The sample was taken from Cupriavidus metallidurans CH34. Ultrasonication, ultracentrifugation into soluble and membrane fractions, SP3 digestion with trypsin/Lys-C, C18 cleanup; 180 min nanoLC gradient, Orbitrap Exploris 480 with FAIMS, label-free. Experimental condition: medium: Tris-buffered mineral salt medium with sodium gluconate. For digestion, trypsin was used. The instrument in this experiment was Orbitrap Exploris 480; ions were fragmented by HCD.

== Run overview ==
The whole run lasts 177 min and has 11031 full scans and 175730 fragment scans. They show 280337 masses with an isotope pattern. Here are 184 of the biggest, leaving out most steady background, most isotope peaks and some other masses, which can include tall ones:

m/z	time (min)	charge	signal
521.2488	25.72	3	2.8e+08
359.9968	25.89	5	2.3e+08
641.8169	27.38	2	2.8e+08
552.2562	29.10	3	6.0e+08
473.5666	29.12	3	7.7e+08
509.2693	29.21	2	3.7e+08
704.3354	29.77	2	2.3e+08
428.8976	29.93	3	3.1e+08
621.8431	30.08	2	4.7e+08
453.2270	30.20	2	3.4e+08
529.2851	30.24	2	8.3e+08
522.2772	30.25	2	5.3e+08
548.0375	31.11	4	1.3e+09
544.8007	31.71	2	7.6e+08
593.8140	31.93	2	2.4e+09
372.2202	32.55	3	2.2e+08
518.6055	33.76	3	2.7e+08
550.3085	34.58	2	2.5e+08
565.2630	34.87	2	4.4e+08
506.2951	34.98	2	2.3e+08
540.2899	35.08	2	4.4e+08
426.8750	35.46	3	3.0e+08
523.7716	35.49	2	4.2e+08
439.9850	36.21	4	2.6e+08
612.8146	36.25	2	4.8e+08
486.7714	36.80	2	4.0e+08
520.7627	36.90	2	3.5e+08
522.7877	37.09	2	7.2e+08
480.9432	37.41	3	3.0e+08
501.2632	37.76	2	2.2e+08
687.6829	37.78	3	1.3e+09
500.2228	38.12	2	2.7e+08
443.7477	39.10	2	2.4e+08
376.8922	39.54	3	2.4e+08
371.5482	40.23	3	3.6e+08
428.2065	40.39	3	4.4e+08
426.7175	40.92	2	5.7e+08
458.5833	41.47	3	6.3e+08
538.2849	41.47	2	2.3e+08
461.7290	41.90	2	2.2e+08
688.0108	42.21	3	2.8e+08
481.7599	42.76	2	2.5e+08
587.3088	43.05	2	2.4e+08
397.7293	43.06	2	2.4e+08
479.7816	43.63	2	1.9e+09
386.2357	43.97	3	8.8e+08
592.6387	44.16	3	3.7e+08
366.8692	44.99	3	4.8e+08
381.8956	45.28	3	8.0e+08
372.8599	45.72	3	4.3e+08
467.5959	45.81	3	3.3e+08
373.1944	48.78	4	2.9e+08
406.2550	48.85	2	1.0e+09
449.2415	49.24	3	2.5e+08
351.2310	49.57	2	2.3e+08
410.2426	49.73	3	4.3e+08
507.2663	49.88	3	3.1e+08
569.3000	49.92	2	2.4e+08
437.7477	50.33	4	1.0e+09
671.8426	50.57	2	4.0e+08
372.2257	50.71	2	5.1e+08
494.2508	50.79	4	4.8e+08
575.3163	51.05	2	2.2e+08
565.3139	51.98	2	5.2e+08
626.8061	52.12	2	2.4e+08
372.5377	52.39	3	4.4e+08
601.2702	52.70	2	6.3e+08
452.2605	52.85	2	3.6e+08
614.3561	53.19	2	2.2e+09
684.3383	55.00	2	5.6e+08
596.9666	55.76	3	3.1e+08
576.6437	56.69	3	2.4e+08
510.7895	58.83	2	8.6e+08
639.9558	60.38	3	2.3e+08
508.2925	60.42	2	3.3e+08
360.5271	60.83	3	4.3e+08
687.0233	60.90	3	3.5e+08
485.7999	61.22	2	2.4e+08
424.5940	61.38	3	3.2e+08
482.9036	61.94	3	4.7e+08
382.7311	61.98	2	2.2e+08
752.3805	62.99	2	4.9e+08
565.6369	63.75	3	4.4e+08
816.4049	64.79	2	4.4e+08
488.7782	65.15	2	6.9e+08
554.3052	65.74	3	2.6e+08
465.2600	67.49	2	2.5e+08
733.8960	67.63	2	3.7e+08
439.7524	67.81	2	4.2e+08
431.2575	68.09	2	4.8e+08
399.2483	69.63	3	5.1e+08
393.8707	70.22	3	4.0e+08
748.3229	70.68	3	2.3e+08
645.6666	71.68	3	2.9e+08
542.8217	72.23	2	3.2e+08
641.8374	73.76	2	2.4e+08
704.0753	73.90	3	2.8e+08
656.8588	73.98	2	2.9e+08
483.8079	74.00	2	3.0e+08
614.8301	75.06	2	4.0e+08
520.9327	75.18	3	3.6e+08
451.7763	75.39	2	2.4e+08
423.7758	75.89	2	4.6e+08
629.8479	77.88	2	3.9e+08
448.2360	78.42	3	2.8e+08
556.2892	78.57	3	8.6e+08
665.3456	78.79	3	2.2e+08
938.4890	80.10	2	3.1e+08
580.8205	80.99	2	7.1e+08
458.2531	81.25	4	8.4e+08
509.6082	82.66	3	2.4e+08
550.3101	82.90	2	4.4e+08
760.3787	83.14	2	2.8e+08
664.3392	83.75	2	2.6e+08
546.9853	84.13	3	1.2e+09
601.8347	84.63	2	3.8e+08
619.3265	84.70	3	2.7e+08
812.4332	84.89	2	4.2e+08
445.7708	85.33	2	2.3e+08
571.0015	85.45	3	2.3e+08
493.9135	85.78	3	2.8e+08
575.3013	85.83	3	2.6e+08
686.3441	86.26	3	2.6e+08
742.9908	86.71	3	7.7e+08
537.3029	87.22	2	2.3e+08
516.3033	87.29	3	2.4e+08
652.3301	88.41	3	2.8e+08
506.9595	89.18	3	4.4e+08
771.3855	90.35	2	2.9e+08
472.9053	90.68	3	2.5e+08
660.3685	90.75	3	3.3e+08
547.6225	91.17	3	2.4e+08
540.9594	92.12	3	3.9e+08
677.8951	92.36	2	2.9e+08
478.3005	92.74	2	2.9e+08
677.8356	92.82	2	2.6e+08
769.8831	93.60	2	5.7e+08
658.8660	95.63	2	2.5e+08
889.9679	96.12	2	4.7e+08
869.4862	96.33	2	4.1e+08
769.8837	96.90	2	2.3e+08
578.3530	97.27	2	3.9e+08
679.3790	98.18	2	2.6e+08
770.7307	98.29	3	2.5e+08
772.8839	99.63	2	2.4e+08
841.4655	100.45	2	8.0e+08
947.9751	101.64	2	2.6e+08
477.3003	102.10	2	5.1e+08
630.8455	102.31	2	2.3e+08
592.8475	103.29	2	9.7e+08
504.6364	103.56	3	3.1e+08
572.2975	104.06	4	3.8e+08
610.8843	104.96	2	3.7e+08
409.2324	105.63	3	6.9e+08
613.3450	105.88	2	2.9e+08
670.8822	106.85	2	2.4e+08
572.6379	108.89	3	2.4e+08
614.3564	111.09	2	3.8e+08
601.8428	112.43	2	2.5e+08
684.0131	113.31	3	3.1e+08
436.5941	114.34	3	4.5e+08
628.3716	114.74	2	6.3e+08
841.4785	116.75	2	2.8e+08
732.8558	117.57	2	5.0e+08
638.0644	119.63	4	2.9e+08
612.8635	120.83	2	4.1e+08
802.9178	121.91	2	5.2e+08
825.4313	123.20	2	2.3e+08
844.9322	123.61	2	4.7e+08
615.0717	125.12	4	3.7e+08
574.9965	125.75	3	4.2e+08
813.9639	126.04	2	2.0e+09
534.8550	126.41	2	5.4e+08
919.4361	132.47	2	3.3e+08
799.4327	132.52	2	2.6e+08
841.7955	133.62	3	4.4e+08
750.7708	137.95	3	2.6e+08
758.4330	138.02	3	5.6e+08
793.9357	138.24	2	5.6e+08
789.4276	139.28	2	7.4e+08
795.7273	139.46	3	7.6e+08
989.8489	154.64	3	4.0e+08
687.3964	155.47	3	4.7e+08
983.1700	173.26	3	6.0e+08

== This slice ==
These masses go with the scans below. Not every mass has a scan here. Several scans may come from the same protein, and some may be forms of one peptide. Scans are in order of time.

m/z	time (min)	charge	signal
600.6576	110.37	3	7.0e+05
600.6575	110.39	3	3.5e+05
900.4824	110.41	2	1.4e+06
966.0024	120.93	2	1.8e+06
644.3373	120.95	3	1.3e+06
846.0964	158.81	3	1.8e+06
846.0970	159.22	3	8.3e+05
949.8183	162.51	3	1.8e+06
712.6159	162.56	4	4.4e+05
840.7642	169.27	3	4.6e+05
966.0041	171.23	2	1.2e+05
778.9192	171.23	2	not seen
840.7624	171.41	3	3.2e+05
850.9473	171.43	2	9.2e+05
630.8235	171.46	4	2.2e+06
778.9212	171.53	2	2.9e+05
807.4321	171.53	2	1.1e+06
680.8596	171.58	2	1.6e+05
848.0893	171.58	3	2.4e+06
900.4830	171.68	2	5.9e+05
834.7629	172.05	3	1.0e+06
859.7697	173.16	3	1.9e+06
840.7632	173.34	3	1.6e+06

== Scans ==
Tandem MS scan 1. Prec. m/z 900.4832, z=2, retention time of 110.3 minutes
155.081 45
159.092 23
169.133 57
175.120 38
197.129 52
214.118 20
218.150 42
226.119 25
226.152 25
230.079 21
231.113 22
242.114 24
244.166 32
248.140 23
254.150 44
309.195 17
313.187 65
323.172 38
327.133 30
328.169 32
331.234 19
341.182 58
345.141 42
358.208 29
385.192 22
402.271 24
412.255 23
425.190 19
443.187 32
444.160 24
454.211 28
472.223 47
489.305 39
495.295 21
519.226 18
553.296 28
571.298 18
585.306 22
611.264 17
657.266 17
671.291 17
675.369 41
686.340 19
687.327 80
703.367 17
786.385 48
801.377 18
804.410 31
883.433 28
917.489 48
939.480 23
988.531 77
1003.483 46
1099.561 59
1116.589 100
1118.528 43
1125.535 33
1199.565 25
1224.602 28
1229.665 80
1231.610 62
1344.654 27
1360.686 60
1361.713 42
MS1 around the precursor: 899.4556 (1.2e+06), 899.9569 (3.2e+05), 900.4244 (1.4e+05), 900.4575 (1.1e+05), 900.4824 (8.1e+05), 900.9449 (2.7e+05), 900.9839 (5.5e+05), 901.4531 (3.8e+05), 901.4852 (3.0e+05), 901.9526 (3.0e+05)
Putative peptide: VSGPVMIQALEGESAIAK
Certainty: confident, 98%
Alternative assignments: none in contention
Identified fragments:
* 1116.589 = y11
* 1229.665 = y12
* 988.531 = y10
* 313.187 = a4
* 1099.561 = y11-NH3
* 341.182 = b4
* 917.489 = y9
* 254.150 = internal-GPV
* 345.141 = internal-GESA
* 218.150 = y2
* 675.369 = y7
* 489.305 = y5
* 323.172 = b4-H2O
* 328.169 = internal-PVM
* 804.410 = y8
* 226.119 = b3-H2O
* 242.114 = internal-SGP
* 402.271 = y4
* 385.192 = internal-GPVM
* 331.234 = y3

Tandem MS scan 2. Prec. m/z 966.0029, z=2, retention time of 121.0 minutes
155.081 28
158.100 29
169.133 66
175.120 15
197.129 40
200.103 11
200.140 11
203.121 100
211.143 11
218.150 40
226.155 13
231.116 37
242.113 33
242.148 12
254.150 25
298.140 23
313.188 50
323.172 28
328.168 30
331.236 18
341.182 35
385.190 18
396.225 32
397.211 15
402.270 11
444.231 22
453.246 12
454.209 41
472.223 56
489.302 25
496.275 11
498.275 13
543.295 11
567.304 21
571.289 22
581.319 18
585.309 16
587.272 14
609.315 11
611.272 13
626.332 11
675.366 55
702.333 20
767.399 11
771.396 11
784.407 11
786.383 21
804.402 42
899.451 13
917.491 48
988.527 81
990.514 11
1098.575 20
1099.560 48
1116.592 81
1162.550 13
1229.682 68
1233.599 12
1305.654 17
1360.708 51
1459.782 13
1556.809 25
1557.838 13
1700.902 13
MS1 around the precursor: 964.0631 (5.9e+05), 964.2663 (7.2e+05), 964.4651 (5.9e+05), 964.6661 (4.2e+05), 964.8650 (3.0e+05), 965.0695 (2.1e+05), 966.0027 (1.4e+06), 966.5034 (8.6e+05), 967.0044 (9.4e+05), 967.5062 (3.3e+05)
Compared with scan 1, this peptide measures about 131.04 Da heavier. Shared peaks include that scan's y4, y5, y7, y8, y9, y10, y11 and y12. Moved by the same mass: that scan's b4 to 472.223 (b5 here).
Putative peptide: MVSGPVMIQALEGESAIAK
Certainty: confident, 99%
Alternative assignments: none in contention
Identified fragments:
* 203.121 = a2
* 1116.592 = y11
* 988.527 = y10
* 1229.682 = y12
* 169.133 = internal-PV-CO
* 472.223 = b5
* 675.366 = y7
* 1360.708 = y13
* 313.188 = internal-IQA
* 917.491 = y9
* 1099.560 = y11-NH3
* 804.402 = y8
* 454.209 = b5-H2O
* 197.129 = internal-PV
* 218.150 = y2
* 231.116 = b2
* 341.182 = internal-VSGP
* 242.113 = internal-SGP
* 328.168 = internal-PVM
* 155.081 = internal-GP
* 254.150 = internal-GPV
* 489.302 = y5
* 1556.809 = y15
* 571.289 = b6
* 1098.575 = y11-H2O
* 702.333 = b7
* 385.190 = internal-GPVM
* 331.236 = y3
* 1459.782 = y14
* 1700.902 = y17
* 242.148 = internal-IQ
* 402.270 = y4
* 543.295 = a6
* 200.103 = internal-QA
* 200.140 = y2-H2O

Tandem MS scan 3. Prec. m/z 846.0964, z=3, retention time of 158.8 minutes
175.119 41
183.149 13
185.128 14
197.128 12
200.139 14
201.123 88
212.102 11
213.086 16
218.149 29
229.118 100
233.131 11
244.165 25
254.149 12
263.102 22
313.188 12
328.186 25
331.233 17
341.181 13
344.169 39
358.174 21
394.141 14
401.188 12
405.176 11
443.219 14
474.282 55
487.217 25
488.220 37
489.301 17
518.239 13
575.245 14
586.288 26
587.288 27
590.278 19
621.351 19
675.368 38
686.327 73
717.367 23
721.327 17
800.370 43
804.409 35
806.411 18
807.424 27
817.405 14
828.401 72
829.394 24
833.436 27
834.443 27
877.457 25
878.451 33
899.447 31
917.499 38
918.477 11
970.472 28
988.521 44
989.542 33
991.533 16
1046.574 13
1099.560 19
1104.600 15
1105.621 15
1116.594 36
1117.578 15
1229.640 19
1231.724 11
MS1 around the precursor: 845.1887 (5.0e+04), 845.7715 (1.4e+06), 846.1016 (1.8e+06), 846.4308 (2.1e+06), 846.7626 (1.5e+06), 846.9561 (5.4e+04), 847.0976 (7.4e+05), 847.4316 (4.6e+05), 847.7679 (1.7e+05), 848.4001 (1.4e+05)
Compared with scan 2, this peptide measures about 605.28 Da heavier. Shared peaks include that scan's y2, y3, y5, y7, y8, y9, y10 and y11.
Putative peptide: DLVDFMVSGPVM(ox)IQALEGESAIAK
Certainty: leaning, 75%
Alternative assignments: DLVDFM(ox)VSGPVMIQALEGESAIAK, doubtful, 20%
The peaks do not settle the modification site.
Identified fragments for the first candidate:
* 229.118 = b2
* 201.123 = a2
* 988.521 = y10
* 675.368 = y7
* 917.499 = y9
* 1116.594 = y11
* 804.409 = y8
* 218.149 = y2
* 328.186 = b3
* 590.278 = b5
* 1099.560 = y11-NH3
* 806.411 = y16-H2O^2
* 721.327 = b6
* 489.301 = y5
* 331.233 = y3
* 394.141 = internal-DFM
* 200.139 = y2-H2O
* 443.219 = b4
* 341.181 = internal-VSGP
* 313.188 = internal-IQA
* 401.188 = internal-GPVM(ox)
* 254.149 = internal-GPV
Likely co-fragmented peptide: AAPDGYTIGISTVSTMAVNPAC(cam)NPK, 3+, precursor 845.75. Ions: y2 244.165, y4 518.239, b6 575.245, y6 686.327, y7 800.370, y9 970.472

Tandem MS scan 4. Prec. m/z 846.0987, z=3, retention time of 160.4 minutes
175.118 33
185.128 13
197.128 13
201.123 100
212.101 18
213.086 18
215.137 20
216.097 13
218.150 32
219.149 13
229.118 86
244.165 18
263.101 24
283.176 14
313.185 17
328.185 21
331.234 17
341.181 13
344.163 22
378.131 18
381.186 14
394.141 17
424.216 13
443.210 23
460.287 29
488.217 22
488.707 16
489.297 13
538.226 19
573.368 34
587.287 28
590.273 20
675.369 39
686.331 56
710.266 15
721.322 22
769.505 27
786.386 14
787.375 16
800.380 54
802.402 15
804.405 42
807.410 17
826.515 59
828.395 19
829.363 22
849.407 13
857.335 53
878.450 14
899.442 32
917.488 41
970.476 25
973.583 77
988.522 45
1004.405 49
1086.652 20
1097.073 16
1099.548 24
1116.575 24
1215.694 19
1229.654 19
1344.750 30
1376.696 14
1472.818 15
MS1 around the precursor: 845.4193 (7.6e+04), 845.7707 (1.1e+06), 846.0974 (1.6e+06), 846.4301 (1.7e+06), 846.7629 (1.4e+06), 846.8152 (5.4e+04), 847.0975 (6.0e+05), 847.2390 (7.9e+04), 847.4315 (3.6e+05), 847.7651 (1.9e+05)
Relative to scan 2, the neutral mass is about 605.28 Da heavier. Shared peaks include that scan's y3, y5, y7, y8, y9, y10, y11 and y12.
Putative peptide: DLVDFMVSGPVM(ox)IQALEGESAIAK
Certainty: fairly confident, 85%
Alternative assignments: none in contention
Identified fragments:
* 201.123 = a2
* 229.118 = b2
* 988.522 = y10
* 804.405 = y8
* 917.488 = y9
* 675.369 = y7
* 218.150 = y2
* 1099.548 = y11-NH3
* 1116.575 = y11
* 443.210 = b4
* 344.163 = internal-PVM(ox)
* 721.322 = b6
* 328.185 = b3
* 590.273 = b5
* 1229.654 = y12
* 313.185 = internal-IQA
* 394.141 = internal-DFM
* 331.234 = y3
* 787.375 = y8-NH3
* 786.386 = y8-H2O
* 1376.696 = y13
* 489.297 = y5
* 341.181 = internal-VSGP

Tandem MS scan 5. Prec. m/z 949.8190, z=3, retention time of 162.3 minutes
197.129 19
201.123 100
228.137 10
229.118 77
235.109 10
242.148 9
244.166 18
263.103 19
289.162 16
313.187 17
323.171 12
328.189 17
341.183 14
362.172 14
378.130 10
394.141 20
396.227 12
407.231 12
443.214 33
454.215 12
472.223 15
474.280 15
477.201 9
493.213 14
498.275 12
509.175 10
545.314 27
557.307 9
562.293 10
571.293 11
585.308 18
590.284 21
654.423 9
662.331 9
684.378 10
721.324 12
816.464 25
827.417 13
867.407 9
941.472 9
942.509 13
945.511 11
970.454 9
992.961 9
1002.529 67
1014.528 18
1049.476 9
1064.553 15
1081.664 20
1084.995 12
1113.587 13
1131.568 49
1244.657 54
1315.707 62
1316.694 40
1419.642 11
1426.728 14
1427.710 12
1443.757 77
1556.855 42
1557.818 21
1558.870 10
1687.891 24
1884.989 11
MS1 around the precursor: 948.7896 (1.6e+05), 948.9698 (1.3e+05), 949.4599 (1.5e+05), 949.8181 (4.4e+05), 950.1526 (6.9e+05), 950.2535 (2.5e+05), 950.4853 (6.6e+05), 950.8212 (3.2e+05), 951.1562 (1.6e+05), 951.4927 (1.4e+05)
Relative to scan 4, this peptide measures about 311.16 Da heavier. The peaks in common include scan 4's b2, b3, b4, b5 and b6. Shifted by that mass: that scan's y13 to 1687.891 (y15 here).
Putative peptide: DLVDFMVSGPVMIQALEGESAIAK(cam)NR
Certainty: fairly confident, 90%
Alternative assignments: none in contention
Identified fragments:
* 201.123 = a2
* 229.118 = b2
* 1443.757 = y13
* 1002.529 = y9
* 1315.707 = y12
* 1244.657 = y11
* 1131.568 = y10
* 1556.855 = y14
* 443.214 = b4
* 545.314 = y4
* 816.464 = y7
* 1687.891 = y15
* 590.284 = b5
* 394.141 = internal-DFM
* 197.129 = internal-PV
* 263.103 = internal-DF
* 1014.528 = y19^2
* 328.189 = b3
* 313.187 = internal-IQA
* 289.162 = y2
* 474.280 = y3
* 341.183 = internal-VSGP
* 493.213 = internal-VDFM
* 1426.728 = y13-NH3
* 362.172 = internal-VDF
* 942.509 = y17^2
* 721.324 = b6
* 945.511 = y8
* 235.109 = internal-DF-CO
* 242.148 = internal-IQ

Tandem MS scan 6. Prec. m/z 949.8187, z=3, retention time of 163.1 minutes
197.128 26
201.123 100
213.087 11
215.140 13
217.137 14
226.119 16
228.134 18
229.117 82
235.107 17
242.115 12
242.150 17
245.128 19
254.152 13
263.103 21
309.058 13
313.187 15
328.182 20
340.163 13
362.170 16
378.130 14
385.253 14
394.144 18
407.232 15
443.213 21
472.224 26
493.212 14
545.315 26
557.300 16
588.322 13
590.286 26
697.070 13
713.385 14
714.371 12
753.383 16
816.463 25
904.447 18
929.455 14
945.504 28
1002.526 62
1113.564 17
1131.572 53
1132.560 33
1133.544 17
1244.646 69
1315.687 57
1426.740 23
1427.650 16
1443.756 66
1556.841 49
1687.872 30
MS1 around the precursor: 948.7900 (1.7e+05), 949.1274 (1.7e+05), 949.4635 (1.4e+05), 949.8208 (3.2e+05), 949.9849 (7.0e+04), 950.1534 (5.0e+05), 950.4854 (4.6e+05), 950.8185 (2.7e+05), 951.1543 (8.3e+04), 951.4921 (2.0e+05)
The same precursor as scan 5. The peaks in common include that scan's y8, y9, y10, y11, y12, y13, y14 and y15.
Putative peptide: DLVDFMVSGPVMIQALEGESAIAK(cam)NR
Certainty: leaning, 70%
Alternative assignments: none in contention
Identified fragments:
* 201.123 = a2
* 229.117 = b2
* 1244.646 = y11
* 1443.756 = y13
* 1002.526 = y9
* 1315.687 = y12
* 1131.572 = y10
* 1556.841 = y14
* 1687.872 = y15
* 945.504 = y8
* 197.128 = internal-PV
* 545.315 = y4
* 590.286 = b5
* 816.463 = y7
* 1426.740 = y13-NH3
* 263.103 = internal-DF
* 443.213 = b4
* 328.182 = b3
* 394.144 = internal-DFM
* 1113.564 = y10-H2O
* 235.107 = internal-DF-CO
* 242.150 = internal-IQ
* 362.170 = internal-VDF
* 313.187 = internal-IQA
* 713.385 = y13-H2O^2
* 493.212 = internal-VDFM

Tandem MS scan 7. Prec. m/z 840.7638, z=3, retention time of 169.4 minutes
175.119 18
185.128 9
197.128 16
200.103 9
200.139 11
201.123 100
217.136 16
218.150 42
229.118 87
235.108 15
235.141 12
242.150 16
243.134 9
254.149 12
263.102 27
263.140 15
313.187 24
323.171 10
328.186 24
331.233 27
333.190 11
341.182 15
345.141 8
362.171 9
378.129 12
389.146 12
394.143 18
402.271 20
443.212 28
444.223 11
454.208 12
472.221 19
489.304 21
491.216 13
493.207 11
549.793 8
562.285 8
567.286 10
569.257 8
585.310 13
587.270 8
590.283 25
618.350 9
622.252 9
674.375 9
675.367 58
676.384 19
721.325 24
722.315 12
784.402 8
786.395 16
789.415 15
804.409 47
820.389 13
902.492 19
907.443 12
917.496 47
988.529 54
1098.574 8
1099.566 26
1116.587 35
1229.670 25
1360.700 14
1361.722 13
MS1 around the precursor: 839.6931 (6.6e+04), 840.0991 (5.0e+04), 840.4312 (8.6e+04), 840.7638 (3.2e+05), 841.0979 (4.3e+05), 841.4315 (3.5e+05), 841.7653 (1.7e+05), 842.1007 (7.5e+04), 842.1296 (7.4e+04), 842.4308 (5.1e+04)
Against scan 4, the neutral mass is about 16.00 Da lighter. Recurring here: that scan's y3, y5, y7, y8, y9, y10, y11 and y12. Moved by the same mass: that scan's y13 to 1360.700.
Putative peptide: DLVDFMVSGPVMIQALEGESAIAK
Certainty: confident, 99%
Alternative assignments: none in contention
Identified fragments:
* 201.123 = a2
* 229.118 = b2
* 675.367 = y7
* 988.529 = y10
* 804.409 = y8
* 917.496 = y9
* 218.150 = y2
* 1116.587 = y11
* 443.212 = b4
* 263.102 = internal-DF
* 331.233 = y3
* 1099.566 = y11-NH3
* 590.283 = b5
* 1229.670 = y12
* 721.325 = b6
* 328.186 = b3
* 313.187 = internal-IQA
* 489.304 = y5
* 402.271 = y4
* 394.143 = internal-DFM
* 242.150 = internal-IQ
* 786.395 = y8-H2O
* 197.128 = internal-PV
* 341.182 = internal-VSGP
* 235.108 = internal-DF-CO
* 1360.700 = y13
* 820.389 = b7
* 254.149 = internal-GPV
* 200.139 = y2-H2O
* 185.128 = internal-AL
* 618.350 = y6
* 362.171 = internal-VDF
* 243.134 = internal-LE
* 200.103 = internal-QA
* 345.141 = internal-GESA
* 1098.574 = y11-H2O
* 549.793 = y11-H2O^2
* 562.285 = a5

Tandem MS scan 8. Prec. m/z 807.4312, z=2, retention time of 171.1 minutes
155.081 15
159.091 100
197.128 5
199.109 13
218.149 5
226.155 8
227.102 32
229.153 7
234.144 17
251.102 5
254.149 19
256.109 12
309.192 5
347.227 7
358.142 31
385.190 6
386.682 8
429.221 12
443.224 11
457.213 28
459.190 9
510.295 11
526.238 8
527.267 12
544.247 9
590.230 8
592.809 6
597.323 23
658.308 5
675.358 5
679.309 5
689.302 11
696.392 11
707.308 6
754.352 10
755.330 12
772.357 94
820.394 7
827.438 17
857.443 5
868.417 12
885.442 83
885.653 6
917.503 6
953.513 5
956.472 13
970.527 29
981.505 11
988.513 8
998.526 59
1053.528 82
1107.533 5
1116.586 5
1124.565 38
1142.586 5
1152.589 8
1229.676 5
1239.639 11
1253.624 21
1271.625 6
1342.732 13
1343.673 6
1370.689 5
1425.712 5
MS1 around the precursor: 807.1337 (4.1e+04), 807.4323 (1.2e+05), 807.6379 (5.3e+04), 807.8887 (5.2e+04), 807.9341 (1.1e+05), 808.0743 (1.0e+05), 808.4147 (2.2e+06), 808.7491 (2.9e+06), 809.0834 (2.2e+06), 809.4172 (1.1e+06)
Compared with scan 1, this peptide measures about 186.10 Da lighter. Shared peaks include scan 1's y2, y7, y9, y11 and y12. Shifted by that mass: scan 1's b4 to 155.081 (b2 here).
Putative peptide: GPVMIQALEGESAIAK
Certainty: fairly confident, 85%
Alternative assignments: none in contention
Identified fragments:
* 970.527 = y10-H2O
* 254.149 = b3
* 155.081 = b2
* 226.155 = a3
* 917.503 = y9
* 1343.673 = y13-NH3
* 385.190 = b4
* 675.358 = y7
* 1116.586 = y11
* 1229.676 = y12
* 218.149 = y2
* 1107.533 = b11-H2O

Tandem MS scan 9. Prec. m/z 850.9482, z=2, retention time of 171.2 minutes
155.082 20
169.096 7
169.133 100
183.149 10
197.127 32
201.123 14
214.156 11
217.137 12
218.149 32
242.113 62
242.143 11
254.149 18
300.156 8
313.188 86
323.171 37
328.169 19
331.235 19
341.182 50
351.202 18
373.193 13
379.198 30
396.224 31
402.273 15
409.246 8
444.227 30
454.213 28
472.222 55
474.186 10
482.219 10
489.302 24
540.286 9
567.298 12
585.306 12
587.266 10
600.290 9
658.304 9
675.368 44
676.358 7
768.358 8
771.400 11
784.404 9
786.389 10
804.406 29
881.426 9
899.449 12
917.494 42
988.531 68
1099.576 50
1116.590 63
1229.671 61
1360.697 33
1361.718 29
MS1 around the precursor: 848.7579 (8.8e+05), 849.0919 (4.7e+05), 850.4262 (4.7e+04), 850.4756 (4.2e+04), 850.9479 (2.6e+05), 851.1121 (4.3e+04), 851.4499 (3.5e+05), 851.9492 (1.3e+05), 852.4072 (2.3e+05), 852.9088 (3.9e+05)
Against scan 8, this peptide measures about 87.03 Da heavier. Shared peaks include that scan's y2, y7, y9, y11 and y12. Shifted by that mass: that scan's b2 to 242.113 (b3 here), b3 to 341.182 (b4 here), b4 to 472.222 (b5 here).
Putative peptide: SGPVMIQALEGESAIAK
Certainty: confident, 99%
Alternative assignments: none in contention
Identified fragments:
* 169.133 = internal-PV-CO
* 313.188 = a4
* 988.531 = y10
* 1116.590 = y11
* 242.113 = b3
* 1229.671 = y12
* 472.222 = b5
* 341.182 = b4
* 1099.576 = y11-NH3
* 675.368 = y7
* 917.494 = y9
* 323.171 = b4-H2O
* 1360.697 = y13
* 218.149 = y2
* 197.127 = internal-PV
* 444.227 = a5
* 804.406 = y8
* 454.213 = b5-H2O
* 489.302 = y5
* 155.082 = internal-GP
* 328.169 = internal-PVM
* 331.235 = y3
* 254.149 = internal-GPV
* 402.273 = y4
* 201.123 = y2-NH3
* 373.193 = internal-MIQ
* 567.298 = b6-H2O
* 585.306 = b6
* 786.389 = y8-H2O
* 784.404 = b8
* 300.156 = internal-LEG

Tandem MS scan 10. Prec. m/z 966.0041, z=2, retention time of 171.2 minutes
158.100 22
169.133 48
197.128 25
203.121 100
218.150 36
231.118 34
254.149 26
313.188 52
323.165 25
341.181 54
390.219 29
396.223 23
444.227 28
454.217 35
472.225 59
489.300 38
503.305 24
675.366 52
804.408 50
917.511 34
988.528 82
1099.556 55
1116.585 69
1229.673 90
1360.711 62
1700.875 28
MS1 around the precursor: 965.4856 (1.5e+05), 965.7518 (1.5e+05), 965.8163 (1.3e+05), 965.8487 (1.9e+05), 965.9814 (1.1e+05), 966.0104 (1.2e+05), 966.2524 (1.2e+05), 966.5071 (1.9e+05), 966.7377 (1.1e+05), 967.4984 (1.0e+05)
The same precursor as scan 2, but 50 min later. Recurring here: scan 2's y5, y7, y8, y10, y11, y12, y13 and y17.
Putative peptide: MVSGPVMIQALEGESAIAK
Certainty: confident, 99%
Alternative assignments: none in contention
Identified fragments:
* 203.121 = a2
* 1229.673 = y12
* 988.528 = y10
* 1116.585 = y11
* 1360.711 = y13
* 472.225 = b5
* 1099.556 = y11-NH3
* 341.181 = internal-VSGP
* 313.188 = internal-IQA
* 675.366 = y7
* 804.408 = y8
* 169.133 = internal-PV-CO
* 489.300 = y5
* 218.150 = y2
* 454.217 = b5-H2O
* 231.118 = b2
* 444.227 = a5
* 1700.875 = y17
* 254.149 = internal-GPV
* 197.128 = internal-PV

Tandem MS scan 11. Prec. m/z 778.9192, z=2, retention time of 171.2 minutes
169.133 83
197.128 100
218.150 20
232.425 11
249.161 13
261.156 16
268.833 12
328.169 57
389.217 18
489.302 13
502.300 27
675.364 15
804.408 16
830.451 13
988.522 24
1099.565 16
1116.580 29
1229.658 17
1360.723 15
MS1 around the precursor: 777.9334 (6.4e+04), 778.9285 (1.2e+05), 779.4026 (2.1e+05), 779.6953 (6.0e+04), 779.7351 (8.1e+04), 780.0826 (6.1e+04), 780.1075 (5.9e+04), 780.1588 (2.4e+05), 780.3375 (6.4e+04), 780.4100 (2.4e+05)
Against scan 8, the neutral mass is about 57.02 Da lighter. Shared peaks include scan 8's y2, y7, y11 and y12. Moved by the same mass: that scan's b3 to 197.128 (b2 here), b4 to 328.169 (b3 here).
Putative peptide: PVMIQALEGESAIAK
Certainty: confident, 99%
Alternative assignments: none in contention
Identified fragments:
* 197.128 = b2
* 169.133 = a2
* 328.169 = b3
* 1116.580 = y11
* 988.522 = y10
* 218.150 = y2
* 1229.658 = y12
* 1099.565 = y11-NH3
* 804.408 = y8
* 675.364 = y7
* 1360.723 = y13
* 489.302 = y5

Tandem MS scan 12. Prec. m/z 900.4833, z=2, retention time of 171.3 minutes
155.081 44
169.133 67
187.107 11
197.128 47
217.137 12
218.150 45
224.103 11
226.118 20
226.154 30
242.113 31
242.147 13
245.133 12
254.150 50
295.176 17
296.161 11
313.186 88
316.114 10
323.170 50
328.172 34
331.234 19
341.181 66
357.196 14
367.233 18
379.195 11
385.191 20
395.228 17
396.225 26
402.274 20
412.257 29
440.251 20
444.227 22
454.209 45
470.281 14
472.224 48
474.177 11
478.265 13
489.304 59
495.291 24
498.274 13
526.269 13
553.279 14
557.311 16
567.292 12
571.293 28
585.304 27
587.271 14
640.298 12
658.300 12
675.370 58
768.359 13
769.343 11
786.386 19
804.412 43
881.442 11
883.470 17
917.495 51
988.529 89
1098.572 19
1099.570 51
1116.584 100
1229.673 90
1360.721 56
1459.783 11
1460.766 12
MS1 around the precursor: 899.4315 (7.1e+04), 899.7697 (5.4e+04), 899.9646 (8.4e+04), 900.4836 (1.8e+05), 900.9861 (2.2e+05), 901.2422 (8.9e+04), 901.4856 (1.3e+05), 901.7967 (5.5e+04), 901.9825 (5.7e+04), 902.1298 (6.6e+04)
Same precursor as scan 1, but 61 min later. Shared peaks include that scan's y4, y5, y7, y8, y9, y10, y11 and y12.
Putative peptide: VSGPVMIQALEGESAIAK
Certainty: confident, 99%
Alternative assignments: none in contention
Identified fragments:
* 1116.584 = y11
* 1229.673 = y12
* 988.529 = y10
* 313.186 = a4
* 169.133 = internal-PV-CO
* 341.181 = b4
* 489.304 = y5
* 675.370 = y7
* 1360.721 = y13
* 917.495 = y9
* 1099.570 = y11-NH3
* 323.170 = b4-H2O
* 254.150 = internal-GPV
* 197.128 = internal-PV
* 218.150 = y2
* 155.081 = internal-GP
* 804.412 = y8
* 328.172 = internal-PVM
* 242.113 = internal-SGP
* 412.257 = a5
* 571.293 = b6
* 444.227 = internal-MIQA
* 385.191 = internal-GPVM
* 440.251 = b5
* 226.118 = b3-H2O
* 402.274 = y4
* 1098.572 = y11-H2O
* 331.234 = y3
* 883.470 = b9
* 553.279 = b6-H2O
* 245.133 = internal-MI
* 217.137 = internal-MI-CO
* 187.107 = b2
* 224.103 = internal-SGP-H2O
* 1459.783 = y14
* 316.114 = internal-EGE

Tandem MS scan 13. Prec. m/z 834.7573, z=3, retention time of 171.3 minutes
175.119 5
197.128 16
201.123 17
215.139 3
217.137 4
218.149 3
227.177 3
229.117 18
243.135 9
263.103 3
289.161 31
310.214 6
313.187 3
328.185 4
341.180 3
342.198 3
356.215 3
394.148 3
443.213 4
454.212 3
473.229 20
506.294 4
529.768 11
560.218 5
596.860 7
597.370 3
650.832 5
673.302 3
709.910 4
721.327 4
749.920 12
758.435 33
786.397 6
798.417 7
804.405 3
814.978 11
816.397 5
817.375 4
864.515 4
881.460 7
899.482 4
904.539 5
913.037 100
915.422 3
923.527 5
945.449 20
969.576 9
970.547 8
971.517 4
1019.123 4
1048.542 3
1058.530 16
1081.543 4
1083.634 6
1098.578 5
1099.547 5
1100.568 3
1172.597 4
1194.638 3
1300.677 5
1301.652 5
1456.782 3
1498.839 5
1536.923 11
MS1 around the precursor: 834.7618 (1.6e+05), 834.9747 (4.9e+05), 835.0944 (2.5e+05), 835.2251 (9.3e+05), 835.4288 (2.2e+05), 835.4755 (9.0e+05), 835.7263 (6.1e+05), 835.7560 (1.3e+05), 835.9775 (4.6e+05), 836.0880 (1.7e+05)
Putative peptide: DLVDFMVSGPVMIQALEGES(-h2o)AIAK
Certainty: doubtful, 15%
Alternative assignments: DLVDFMVSGPVMIQALE(-h2o)GESAIAK, doubtful, 10%; DLVDFMVSGPVMIQALEGE(-h2o)SAIAK, doubtful, 10%
The peaks do not settle the modification site.
Identified fragments for the first candidate:
* 229.117 = b2
* 201.123 = a2
* 881.460 = y9-H2O
* 798.417 = y16^2
* 786.397 = y8
* 1098.578 = y11
* 721.327 = b6
* 328.185 = b3
* 1081.543 = y11-NH3
* 899.482 = y9
* 443.213 = b4
* 1194.638 = y12-NH3
* 218.149 = y2

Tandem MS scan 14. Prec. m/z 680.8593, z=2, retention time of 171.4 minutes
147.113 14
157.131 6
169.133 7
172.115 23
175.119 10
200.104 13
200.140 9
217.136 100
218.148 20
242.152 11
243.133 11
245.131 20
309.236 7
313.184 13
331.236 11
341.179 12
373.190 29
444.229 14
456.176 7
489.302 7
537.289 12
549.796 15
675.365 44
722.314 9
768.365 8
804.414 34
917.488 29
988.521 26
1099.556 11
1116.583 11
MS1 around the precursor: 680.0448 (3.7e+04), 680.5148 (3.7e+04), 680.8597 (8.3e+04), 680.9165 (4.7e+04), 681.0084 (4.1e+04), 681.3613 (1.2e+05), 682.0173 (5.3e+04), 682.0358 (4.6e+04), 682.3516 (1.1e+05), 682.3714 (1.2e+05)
Compared with scan 11, the neutral mass is about 196.12 Da lighter. Recurring here: that scan's y2, y5, y7, y8, y10 and y11.
Putative peptide: MIQALEGESAIAK
Certainty: confident, 99%
Alternative assignments: none in contention
Identified fragments:
* 217.136 = a2
* 675.365 = y7
* 804.414 = y8
* 373.190 = b3
* 917.488 = y9
* 988.521 = y10
* 245.131 = b2
* 218.148 = y2
* 549.796 = y11-H2O^2
* 147.113 = y1
* 444.229 = b4
* 200.104 = internal-QA
* 313.184 = internal-IQA
* 331.236 = y3
* 1116.583 = y11
* 243.133 = internal-LE
* 1099.556 = y11-NH3
* 200.140 = y2-H2O
* 489.302 = y5

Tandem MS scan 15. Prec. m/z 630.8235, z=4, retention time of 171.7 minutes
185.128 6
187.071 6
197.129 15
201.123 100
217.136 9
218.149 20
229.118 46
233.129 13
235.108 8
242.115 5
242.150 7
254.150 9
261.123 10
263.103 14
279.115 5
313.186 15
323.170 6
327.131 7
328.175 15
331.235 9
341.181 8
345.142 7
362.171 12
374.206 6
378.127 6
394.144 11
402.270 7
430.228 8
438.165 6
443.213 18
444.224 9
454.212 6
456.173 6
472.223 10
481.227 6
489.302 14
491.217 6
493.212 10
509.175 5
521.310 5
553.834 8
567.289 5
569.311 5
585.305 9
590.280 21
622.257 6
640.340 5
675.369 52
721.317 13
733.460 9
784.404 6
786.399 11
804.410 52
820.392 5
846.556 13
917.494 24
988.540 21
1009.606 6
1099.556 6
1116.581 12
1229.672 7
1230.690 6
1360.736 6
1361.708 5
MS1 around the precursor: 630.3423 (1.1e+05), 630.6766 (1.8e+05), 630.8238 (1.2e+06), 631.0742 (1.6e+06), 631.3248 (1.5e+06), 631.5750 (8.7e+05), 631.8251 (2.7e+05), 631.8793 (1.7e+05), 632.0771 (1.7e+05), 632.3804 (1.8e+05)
Same neutral mass as scan 7, in a different charge state, but 2 min later. The peaks in common include that scan's y4, y5, y7, y8, y9, y10, y11 and y12.
Putative peptide: DLVDFMVSGPVMIQALEGESAIAK
Certainty: confident, 99%
Alternative assignments: none in contention
Identified fragments:
* 201.123 = a2
* 804.410 = y8
* 675.369 = y7
* 229.118 = b2
* 917.494 = y9
* 590.280 = b5
* 988.540 = y10
* 218.149 = y2
* 443.213 = b4
* 313.186 = internal-IQA
* 197.129 = internal-PV
* 263.103 = internal-DF
* 489.302 = y5
* 721.317 = b6
* 362.171 = internal-VDF
* 1116.581 = y11
* 786.399 = y8-H2O
* 394.144 = internal-DFM
* 493.212 = internal-VDFM
* 444.224 = internal-MIQA
* 331.235 = y3
* 254.150 = internal-GPV
* 235.108 = internal-DF-CO
* 341.181 = internal-VSGP
* 345.142 = internal-GESA
* 402.270 = y4
* 242.150 = internal-IQ
* 1229.672 = y12
* 1099.556 = y11-NH3
* 187.071 = internal-EG
* 185.128 = internal-AL
* 242.115 = internal-SGP
* 569.311 = internal-PVMIQ
* 820.392 = b7
* 279.115 = internal-FM

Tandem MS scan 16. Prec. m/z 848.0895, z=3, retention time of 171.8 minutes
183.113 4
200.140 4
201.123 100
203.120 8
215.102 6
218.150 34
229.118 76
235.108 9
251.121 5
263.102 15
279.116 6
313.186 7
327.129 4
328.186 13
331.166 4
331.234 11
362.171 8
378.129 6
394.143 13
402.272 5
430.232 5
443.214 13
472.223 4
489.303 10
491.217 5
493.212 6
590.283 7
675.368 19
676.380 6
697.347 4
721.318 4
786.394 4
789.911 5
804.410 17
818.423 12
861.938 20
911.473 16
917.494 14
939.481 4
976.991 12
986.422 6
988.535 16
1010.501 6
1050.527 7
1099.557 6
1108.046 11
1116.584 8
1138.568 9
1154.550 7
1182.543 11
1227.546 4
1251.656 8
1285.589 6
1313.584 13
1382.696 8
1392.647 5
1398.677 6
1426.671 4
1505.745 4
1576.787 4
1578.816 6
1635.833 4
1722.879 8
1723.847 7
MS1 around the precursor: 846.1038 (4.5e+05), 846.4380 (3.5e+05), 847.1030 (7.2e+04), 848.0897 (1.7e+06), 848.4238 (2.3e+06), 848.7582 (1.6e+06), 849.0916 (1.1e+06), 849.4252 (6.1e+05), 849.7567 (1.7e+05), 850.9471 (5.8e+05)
Putative peptide: no reliable match

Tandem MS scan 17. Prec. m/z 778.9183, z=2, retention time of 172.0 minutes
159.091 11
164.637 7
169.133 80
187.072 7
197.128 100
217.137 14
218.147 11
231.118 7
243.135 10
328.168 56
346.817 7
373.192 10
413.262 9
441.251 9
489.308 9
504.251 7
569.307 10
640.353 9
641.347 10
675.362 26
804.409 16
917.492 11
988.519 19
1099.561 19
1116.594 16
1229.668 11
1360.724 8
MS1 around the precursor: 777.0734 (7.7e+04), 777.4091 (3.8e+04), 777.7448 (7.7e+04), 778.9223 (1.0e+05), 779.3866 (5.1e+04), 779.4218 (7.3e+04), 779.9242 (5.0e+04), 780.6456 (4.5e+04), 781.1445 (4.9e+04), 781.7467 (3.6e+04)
The same precursor as scan 11. Recurring here: scan 11's y2, y5, y7, y8, y10, y11, y12 and y13.
Putative peptide: PVMIQALEGESAIAK
Certainty: confident, 99%
Alternative assignments: none in contention
Identified fragments:
* 197.128 = b2
* 169.133 = a2
* 328.168 = b3
* 675.362 = y7
* 988.519 = y10
* 1099.561 = y11-NH3
* 804.409 = y8
* 1116.594 = y11
* 1229.668 = y12
* 917.492 = y9
* 218.147 = y2
* 373.192 = internal-MIQ
* 243.135 = internal-LE
* 569.307 = b5
* 640.353 = b6
* 489.308 = y5
* 441.251 = b4
* 1360.724 = y13
* 187.072 = internal-EG
* 231.118 = internal-VM

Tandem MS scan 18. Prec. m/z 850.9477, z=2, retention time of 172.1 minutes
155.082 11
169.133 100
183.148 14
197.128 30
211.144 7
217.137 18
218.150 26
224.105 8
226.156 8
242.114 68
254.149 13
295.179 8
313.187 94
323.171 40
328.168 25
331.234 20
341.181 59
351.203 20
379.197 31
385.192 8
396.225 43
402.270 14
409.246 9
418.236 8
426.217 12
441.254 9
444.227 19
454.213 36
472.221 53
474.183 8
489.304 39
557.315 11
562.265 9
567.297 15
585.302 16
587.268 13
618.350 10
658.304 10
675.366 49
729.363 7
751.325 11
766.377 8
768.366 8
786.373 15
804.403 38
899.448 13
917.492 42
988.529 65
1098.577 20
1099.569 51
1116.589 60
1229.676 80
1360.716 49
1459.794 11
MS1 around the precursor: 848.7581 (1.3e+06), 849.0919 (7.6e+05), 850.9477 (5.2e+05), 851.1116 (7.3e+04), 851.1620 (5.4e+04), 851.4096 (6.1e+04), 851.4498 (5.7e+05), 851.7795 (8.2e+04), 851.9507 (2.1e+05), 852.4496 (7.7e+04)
The same precursor as scan 9. Recurring here: scan 9's y5, y7, y8, y9, y10, y11, y12 and y13.
Putative peptide: SGPVMIQALEGESAIAK
Certainty: confident, 99%
Alternative assignments: none in contention
Identified fragments:
* 169.133 = internal-PV-CO
* 313.187 = a4
* 1229.676 = y12
* 242.114 = b3
* 988.529 = y10
* 1116.589 = y11
* 341.181 = b4
* 472.221 = b5
* 1099.569 = y11-NH3
* 1360.716 = y13
* 675.366 = y7
* 917.492 = y9
* 323.171 = b4-H2O
* 489.304 = y5
* 804.403 = y8
* 454.213 = b5-H2O
* 197.128 = internal-PV
* 218.150 = y2
* 328.168 = internal-PVM
* 331.234 = y3
* 1098.577 = y11-H2O
* 444.227 = a5
* 585.302 = b6
* 567.297 = b6-H2O
* 402.270 = y4
* 254.149 = internal-GPV
* 1459.794 = y14
* 155.082 = internal-GP
* 557.315 = a6
* 618.350 = y6
* 441.254 = internal-PVMI
* 385.192 = internal-GPVM
* 224.105 = b3-H2O

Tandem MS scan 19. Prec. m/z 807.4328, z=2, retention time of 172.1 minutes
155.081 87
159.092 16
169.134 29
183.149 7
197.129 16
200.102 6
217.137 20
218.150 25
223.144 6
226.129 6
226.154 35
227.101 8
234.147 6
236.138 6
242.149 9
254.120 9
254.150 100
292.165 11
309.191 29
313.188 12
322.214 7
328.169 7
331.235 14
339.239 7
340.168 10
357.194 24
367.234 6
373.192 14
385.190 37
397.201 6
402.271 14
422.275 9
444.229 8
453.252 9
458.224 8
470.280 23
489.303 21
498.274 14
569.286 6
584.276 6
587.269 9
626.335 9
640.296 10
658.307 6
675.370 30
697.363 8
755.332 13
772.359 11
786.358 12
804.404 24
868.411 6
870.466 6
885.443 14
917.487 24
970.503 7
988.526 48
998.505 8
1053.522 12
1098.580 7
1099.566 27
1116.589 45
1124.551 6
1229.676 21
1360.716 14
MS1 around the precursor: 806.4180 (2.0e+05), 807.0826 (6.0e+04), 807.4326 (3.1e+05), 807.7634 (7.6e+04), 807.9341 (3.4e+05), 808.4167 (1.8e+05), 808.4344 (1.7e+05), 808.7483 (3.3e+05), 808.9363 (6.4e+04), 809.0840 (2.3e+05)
Same precursor as scan 8. Shared peaks include scan 8's b2, b3, b4, y2, y7, y9, y11 and y12.
Putative peptide: GPVMIQALEGESAIAK
Certainty: confident, 99%
Alternative assignments: none in contention
Identified fragments:
* 254.150 = b3
* 155.081 = b2
* 988.526 = y10
* 1116.589 = y11
* 385.190 = b4
* 226.154 = a3
* 675.370 = y7
* 169.134 = internal-PV-CO
* 1099.566 = y11-NH3
* 218.150 = y2
* 917.487 = y9
* 357.194 = a4
* 804.404 = y8
* 470.280 = a5
* 489.303 = y5
* 1229.676 = y12
* 197.129 = internal-PV
* 498.274 = b5
* 331.235 = y3
* 1360.716 = y13
* 402.271 = y4
* 373.192 = internal-MIQ
* 313.188 = internal-IQA
* 242.149 = internal-IQ
* 626.335 = b6
* 444.229 = internal-MIQA
* 697.363 = b7
* 328.169 = internal-PVM
* 1098.580 = y11-H2O
* 236.138 = b3-H2O
* 200.102 = internal-QA

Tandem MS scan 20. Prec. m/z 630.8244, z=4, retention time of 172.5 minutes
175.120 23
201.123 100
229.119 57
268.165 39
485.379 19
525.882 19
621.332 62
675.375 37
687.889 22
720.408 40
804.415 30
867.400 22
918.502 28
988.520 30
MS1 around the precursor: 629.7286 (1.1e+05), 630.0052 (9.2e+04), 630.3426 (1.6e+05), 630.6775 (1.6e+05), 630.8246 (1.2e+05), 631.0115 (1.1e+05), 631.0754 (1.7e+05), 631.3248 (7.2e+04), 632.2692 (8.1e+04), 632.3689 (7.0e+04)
The same neutral mass as scan 7, in a different charge state, but 3 min later. Shared peaks include scan 7's b2, y7, y8 and y10.
Putative peptide: DLVDFMVSGPVMIQALEGESAIAK
Certainty: tentative, 60%
Alternative assignments: none in contention
Identified fragments:
* 201.123 = a2
* 229.119 = b2
* 675.375 = y7
* 988.520 = y10
* 804.415 = y8

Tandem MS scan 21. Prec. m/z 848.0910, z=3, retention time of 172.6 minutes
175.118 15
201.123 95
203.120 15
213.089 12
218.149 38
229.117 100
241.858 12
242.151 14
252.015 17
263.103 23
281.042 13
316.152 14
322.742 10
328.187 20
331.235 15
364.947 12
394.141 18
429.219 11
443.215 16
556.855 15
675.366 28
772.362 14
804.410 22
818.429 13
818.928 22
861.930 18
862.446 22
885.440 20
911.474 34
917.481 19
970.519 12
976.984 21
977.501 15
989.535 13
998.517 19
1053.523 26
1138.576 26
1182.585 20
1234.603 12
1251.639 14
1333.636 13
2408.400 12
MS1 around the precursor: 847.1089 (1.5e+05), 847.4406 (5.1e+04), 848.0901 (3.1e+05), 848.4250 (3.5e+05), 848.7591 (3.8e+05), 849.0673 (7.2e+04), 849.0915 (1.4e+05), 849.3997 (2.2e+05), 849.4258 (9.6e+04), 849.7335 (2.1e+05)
Putative peptide: unknown

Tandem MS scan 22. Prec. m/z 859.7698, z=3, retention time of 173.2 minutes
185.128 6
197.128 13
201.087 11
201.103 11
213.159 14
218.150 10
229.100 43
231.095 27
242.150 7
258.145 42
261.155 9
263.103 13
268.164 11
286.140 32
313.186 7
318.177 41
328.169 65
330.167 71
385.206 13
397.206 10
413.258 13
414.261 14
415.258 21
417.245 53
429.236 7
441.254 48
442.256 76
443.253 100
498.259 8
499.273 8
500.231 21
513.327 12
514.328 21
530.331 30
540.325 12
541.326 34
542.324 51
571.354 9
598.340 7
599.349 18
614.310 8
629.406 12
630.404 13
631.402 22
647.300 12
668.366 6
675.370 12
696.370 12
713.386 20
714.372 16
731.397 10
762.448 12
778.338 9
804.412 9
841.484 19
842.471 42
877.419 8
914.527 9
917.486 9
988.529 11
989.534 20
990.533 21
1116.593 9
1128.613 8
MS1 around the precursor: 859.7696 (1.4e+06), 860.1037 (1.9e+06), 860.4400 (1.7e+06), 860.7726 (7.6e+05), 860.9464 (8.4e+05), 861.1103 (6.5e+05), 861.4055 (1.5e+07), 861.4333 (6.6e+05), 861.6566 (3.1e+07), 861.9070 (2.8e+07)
Putative peptide: (cam)-DLVDFMVSGPVMIQALEGESAIAK
Certainty: doubtful, 35%
Alternative assignments: none in contention
Identified fragments:
* 258.145 = a2
* 286.140 = b2
* 500.231 = b4
* 385.206 = b3
* 675.370 = y7
* 647.300 = b5
* 988.529 = y10
* 218.150 = y2
* 917.486 = y9
* 804.412 = y8
* 778.338 = b6
* 1116.593 = y11
* 877.419 = b7

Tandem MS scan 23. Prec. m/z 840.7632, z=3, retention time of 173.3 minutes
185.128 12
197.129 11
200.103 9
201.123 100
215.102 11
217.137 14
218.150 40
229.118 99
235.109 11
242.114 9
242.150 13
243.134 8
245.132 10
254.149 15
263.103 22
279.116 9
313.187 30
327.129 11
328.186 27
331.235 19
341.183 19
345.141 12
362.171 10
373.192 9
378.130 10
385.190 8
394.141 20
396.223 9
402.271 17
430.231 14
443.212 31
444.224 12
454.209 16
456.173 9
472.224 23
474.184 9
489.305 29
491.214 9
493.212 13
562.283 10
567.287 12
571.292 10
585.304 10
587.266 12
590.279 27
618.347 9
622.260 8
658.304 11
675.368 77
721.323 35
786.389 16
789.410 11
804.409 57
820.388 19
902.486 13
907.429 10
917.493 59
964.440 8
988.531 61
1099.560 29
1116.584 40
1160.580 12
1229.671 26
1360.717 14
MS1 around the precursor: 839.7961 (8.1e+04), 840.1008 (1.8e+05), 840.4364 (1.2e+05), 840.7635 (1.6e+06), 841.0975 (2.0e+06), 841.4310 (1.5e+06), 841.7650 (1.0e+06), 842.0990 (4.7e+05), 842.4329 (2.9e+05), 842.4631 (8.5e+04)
Same precursor as scan 7, but 4 min later. Shared peaks include scan 7's y6, y7, y8, y9, y10, y11, y12 and y13.
Putative peptide: DLVDFMVSGPVMIQALEGESAIAK
Certainty: confident, 99%
Alternative assignments: none in contention
Identified fragments:
* 201.123 = a2
* 229.118 = b2
* 675.368 = y7
* 988.531 = y10
* 917.493 = y9
* 804.409 = y8
* 218.150 = y2
* 1116.584 = y11
* 721.323 = b6
* 443.212 = b4
* 313.187 = internal-IQA
* 489.305 = y5
* 1099.560 = y11-NH3
* 328.186 = b3
* 590.279 = b5
* 1229.671 = y12
* 263.103 = internal-DF
* 394.141 = internal-DFM
* 341.183 = internal-VSGP
* 820.388 = b7
* 331.235 = y3
* 402.271 = y4
* 786.389 = y8-H2O
* 254.149 = internal-GPV
* 1360.717 = y13
* 217.137 = internal-MI-CO
* 493.212 = internal-VDFM
* 242.150 = internal-IQ
* 345.141 = internal-GESA
* 444.224 = internal-MIQA
* 185.128 = internal-AL
* 1160.580 = b11
* 197.129 = internal-PV
* 235.109 = internal-DF-CO
* 215.102 = internal-VD
* 562.283 = a5
* 362.171 = internal-VDF
* 907.429 = b8
* 245.132 = internal-MI
* 279.116 = internal-FM
* 373.192 = internal-MIQ
* 200.103 = internal-QA
* 618.347 = y6
* 242.114 = internal-SGP
* 964.440 = b9
* 385.190 = internal-GPVM
* 243.134 = internal-LE

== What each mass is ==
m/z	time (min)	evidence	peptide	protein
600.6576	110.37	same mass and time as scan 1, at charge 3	VSGPVMIQALEGESAIAK	ndk
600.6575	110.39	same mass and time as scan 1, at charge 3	VSGPVMIQALEGESAIAK	ndk
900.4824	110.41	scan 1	VSGPVMIQALEGESAIAK	ndk
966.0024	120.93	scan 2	MVSGPVMIQALEGESAIAK	ndk
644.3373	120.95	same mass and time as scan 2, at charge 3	MVSGPVMIQALEGESAIAK	ndk
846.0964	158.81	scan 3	DLVDFMVSGPVM(ox)IQALEGESAIAK (site uncertain)	ndk
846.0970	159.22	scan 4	DLVDFMVSGPVM(ox)IQALEGESAIAK	ndk
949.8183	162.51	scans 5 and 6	DLVDFMVSGPVMIQALEGESAIAK(cam)NR	ndk
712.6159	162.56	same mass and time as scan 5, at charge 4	DLVDFMVSGPVMIQALEGESAIAK(cam)NR	ndk
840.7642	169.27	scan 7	DLVDFMVSGPVMIQALEGESAIAK	ndk
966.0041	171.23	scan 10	MVSGPVMIQALEGESAIAK	ndk
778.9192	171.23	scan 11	PVMIQALEGESAIAK	ndk
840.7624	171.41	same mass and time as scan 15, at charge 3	DLVDFMVSGPVMIQALEGESAIAK	ndk
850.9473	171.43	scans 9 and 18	SGPVMIQALEGESAIAK	ndk
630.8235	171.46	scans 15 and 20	DLVDFMVSGPVMIQALEGESAIAK	ndk
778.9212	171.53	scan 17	PVMIQALEGESAIAK	ndk
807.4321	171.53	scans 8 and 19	GPVMIQALEGESAIAK	ndk
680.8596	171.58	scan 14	MIQALEGESAIAK	ndk
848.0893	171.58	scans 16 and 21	no label	-
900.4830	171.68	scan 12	VSGPVMIQALEGESAIAK	ndk
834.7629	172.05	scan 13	DLVDFMVSGPVMIQALEGES(-h2o)AIAK (only a guess)	ndk, if the peptide is right
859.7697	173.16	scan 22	(cam)-DLVDFMVSGPVMIQALEGESAIAK (only a guess)	ndk, if the peptide is right
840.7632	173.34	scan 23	DLVDFMVSGPVMIQALEGESAIAK	ndk

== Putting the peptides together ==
- Scans 1, 2, 3, 4, 5, 7, 8, 9, 10, 11, 12, 14, 15, 17, 18, 19 and 23: 8 peptides of Nucleoside diphosphate kinase (ndk, Q1LLI7). These scans cover residues 62-87 of its 141 residues. Scans 6, 13, 20 and 22 may belong here too.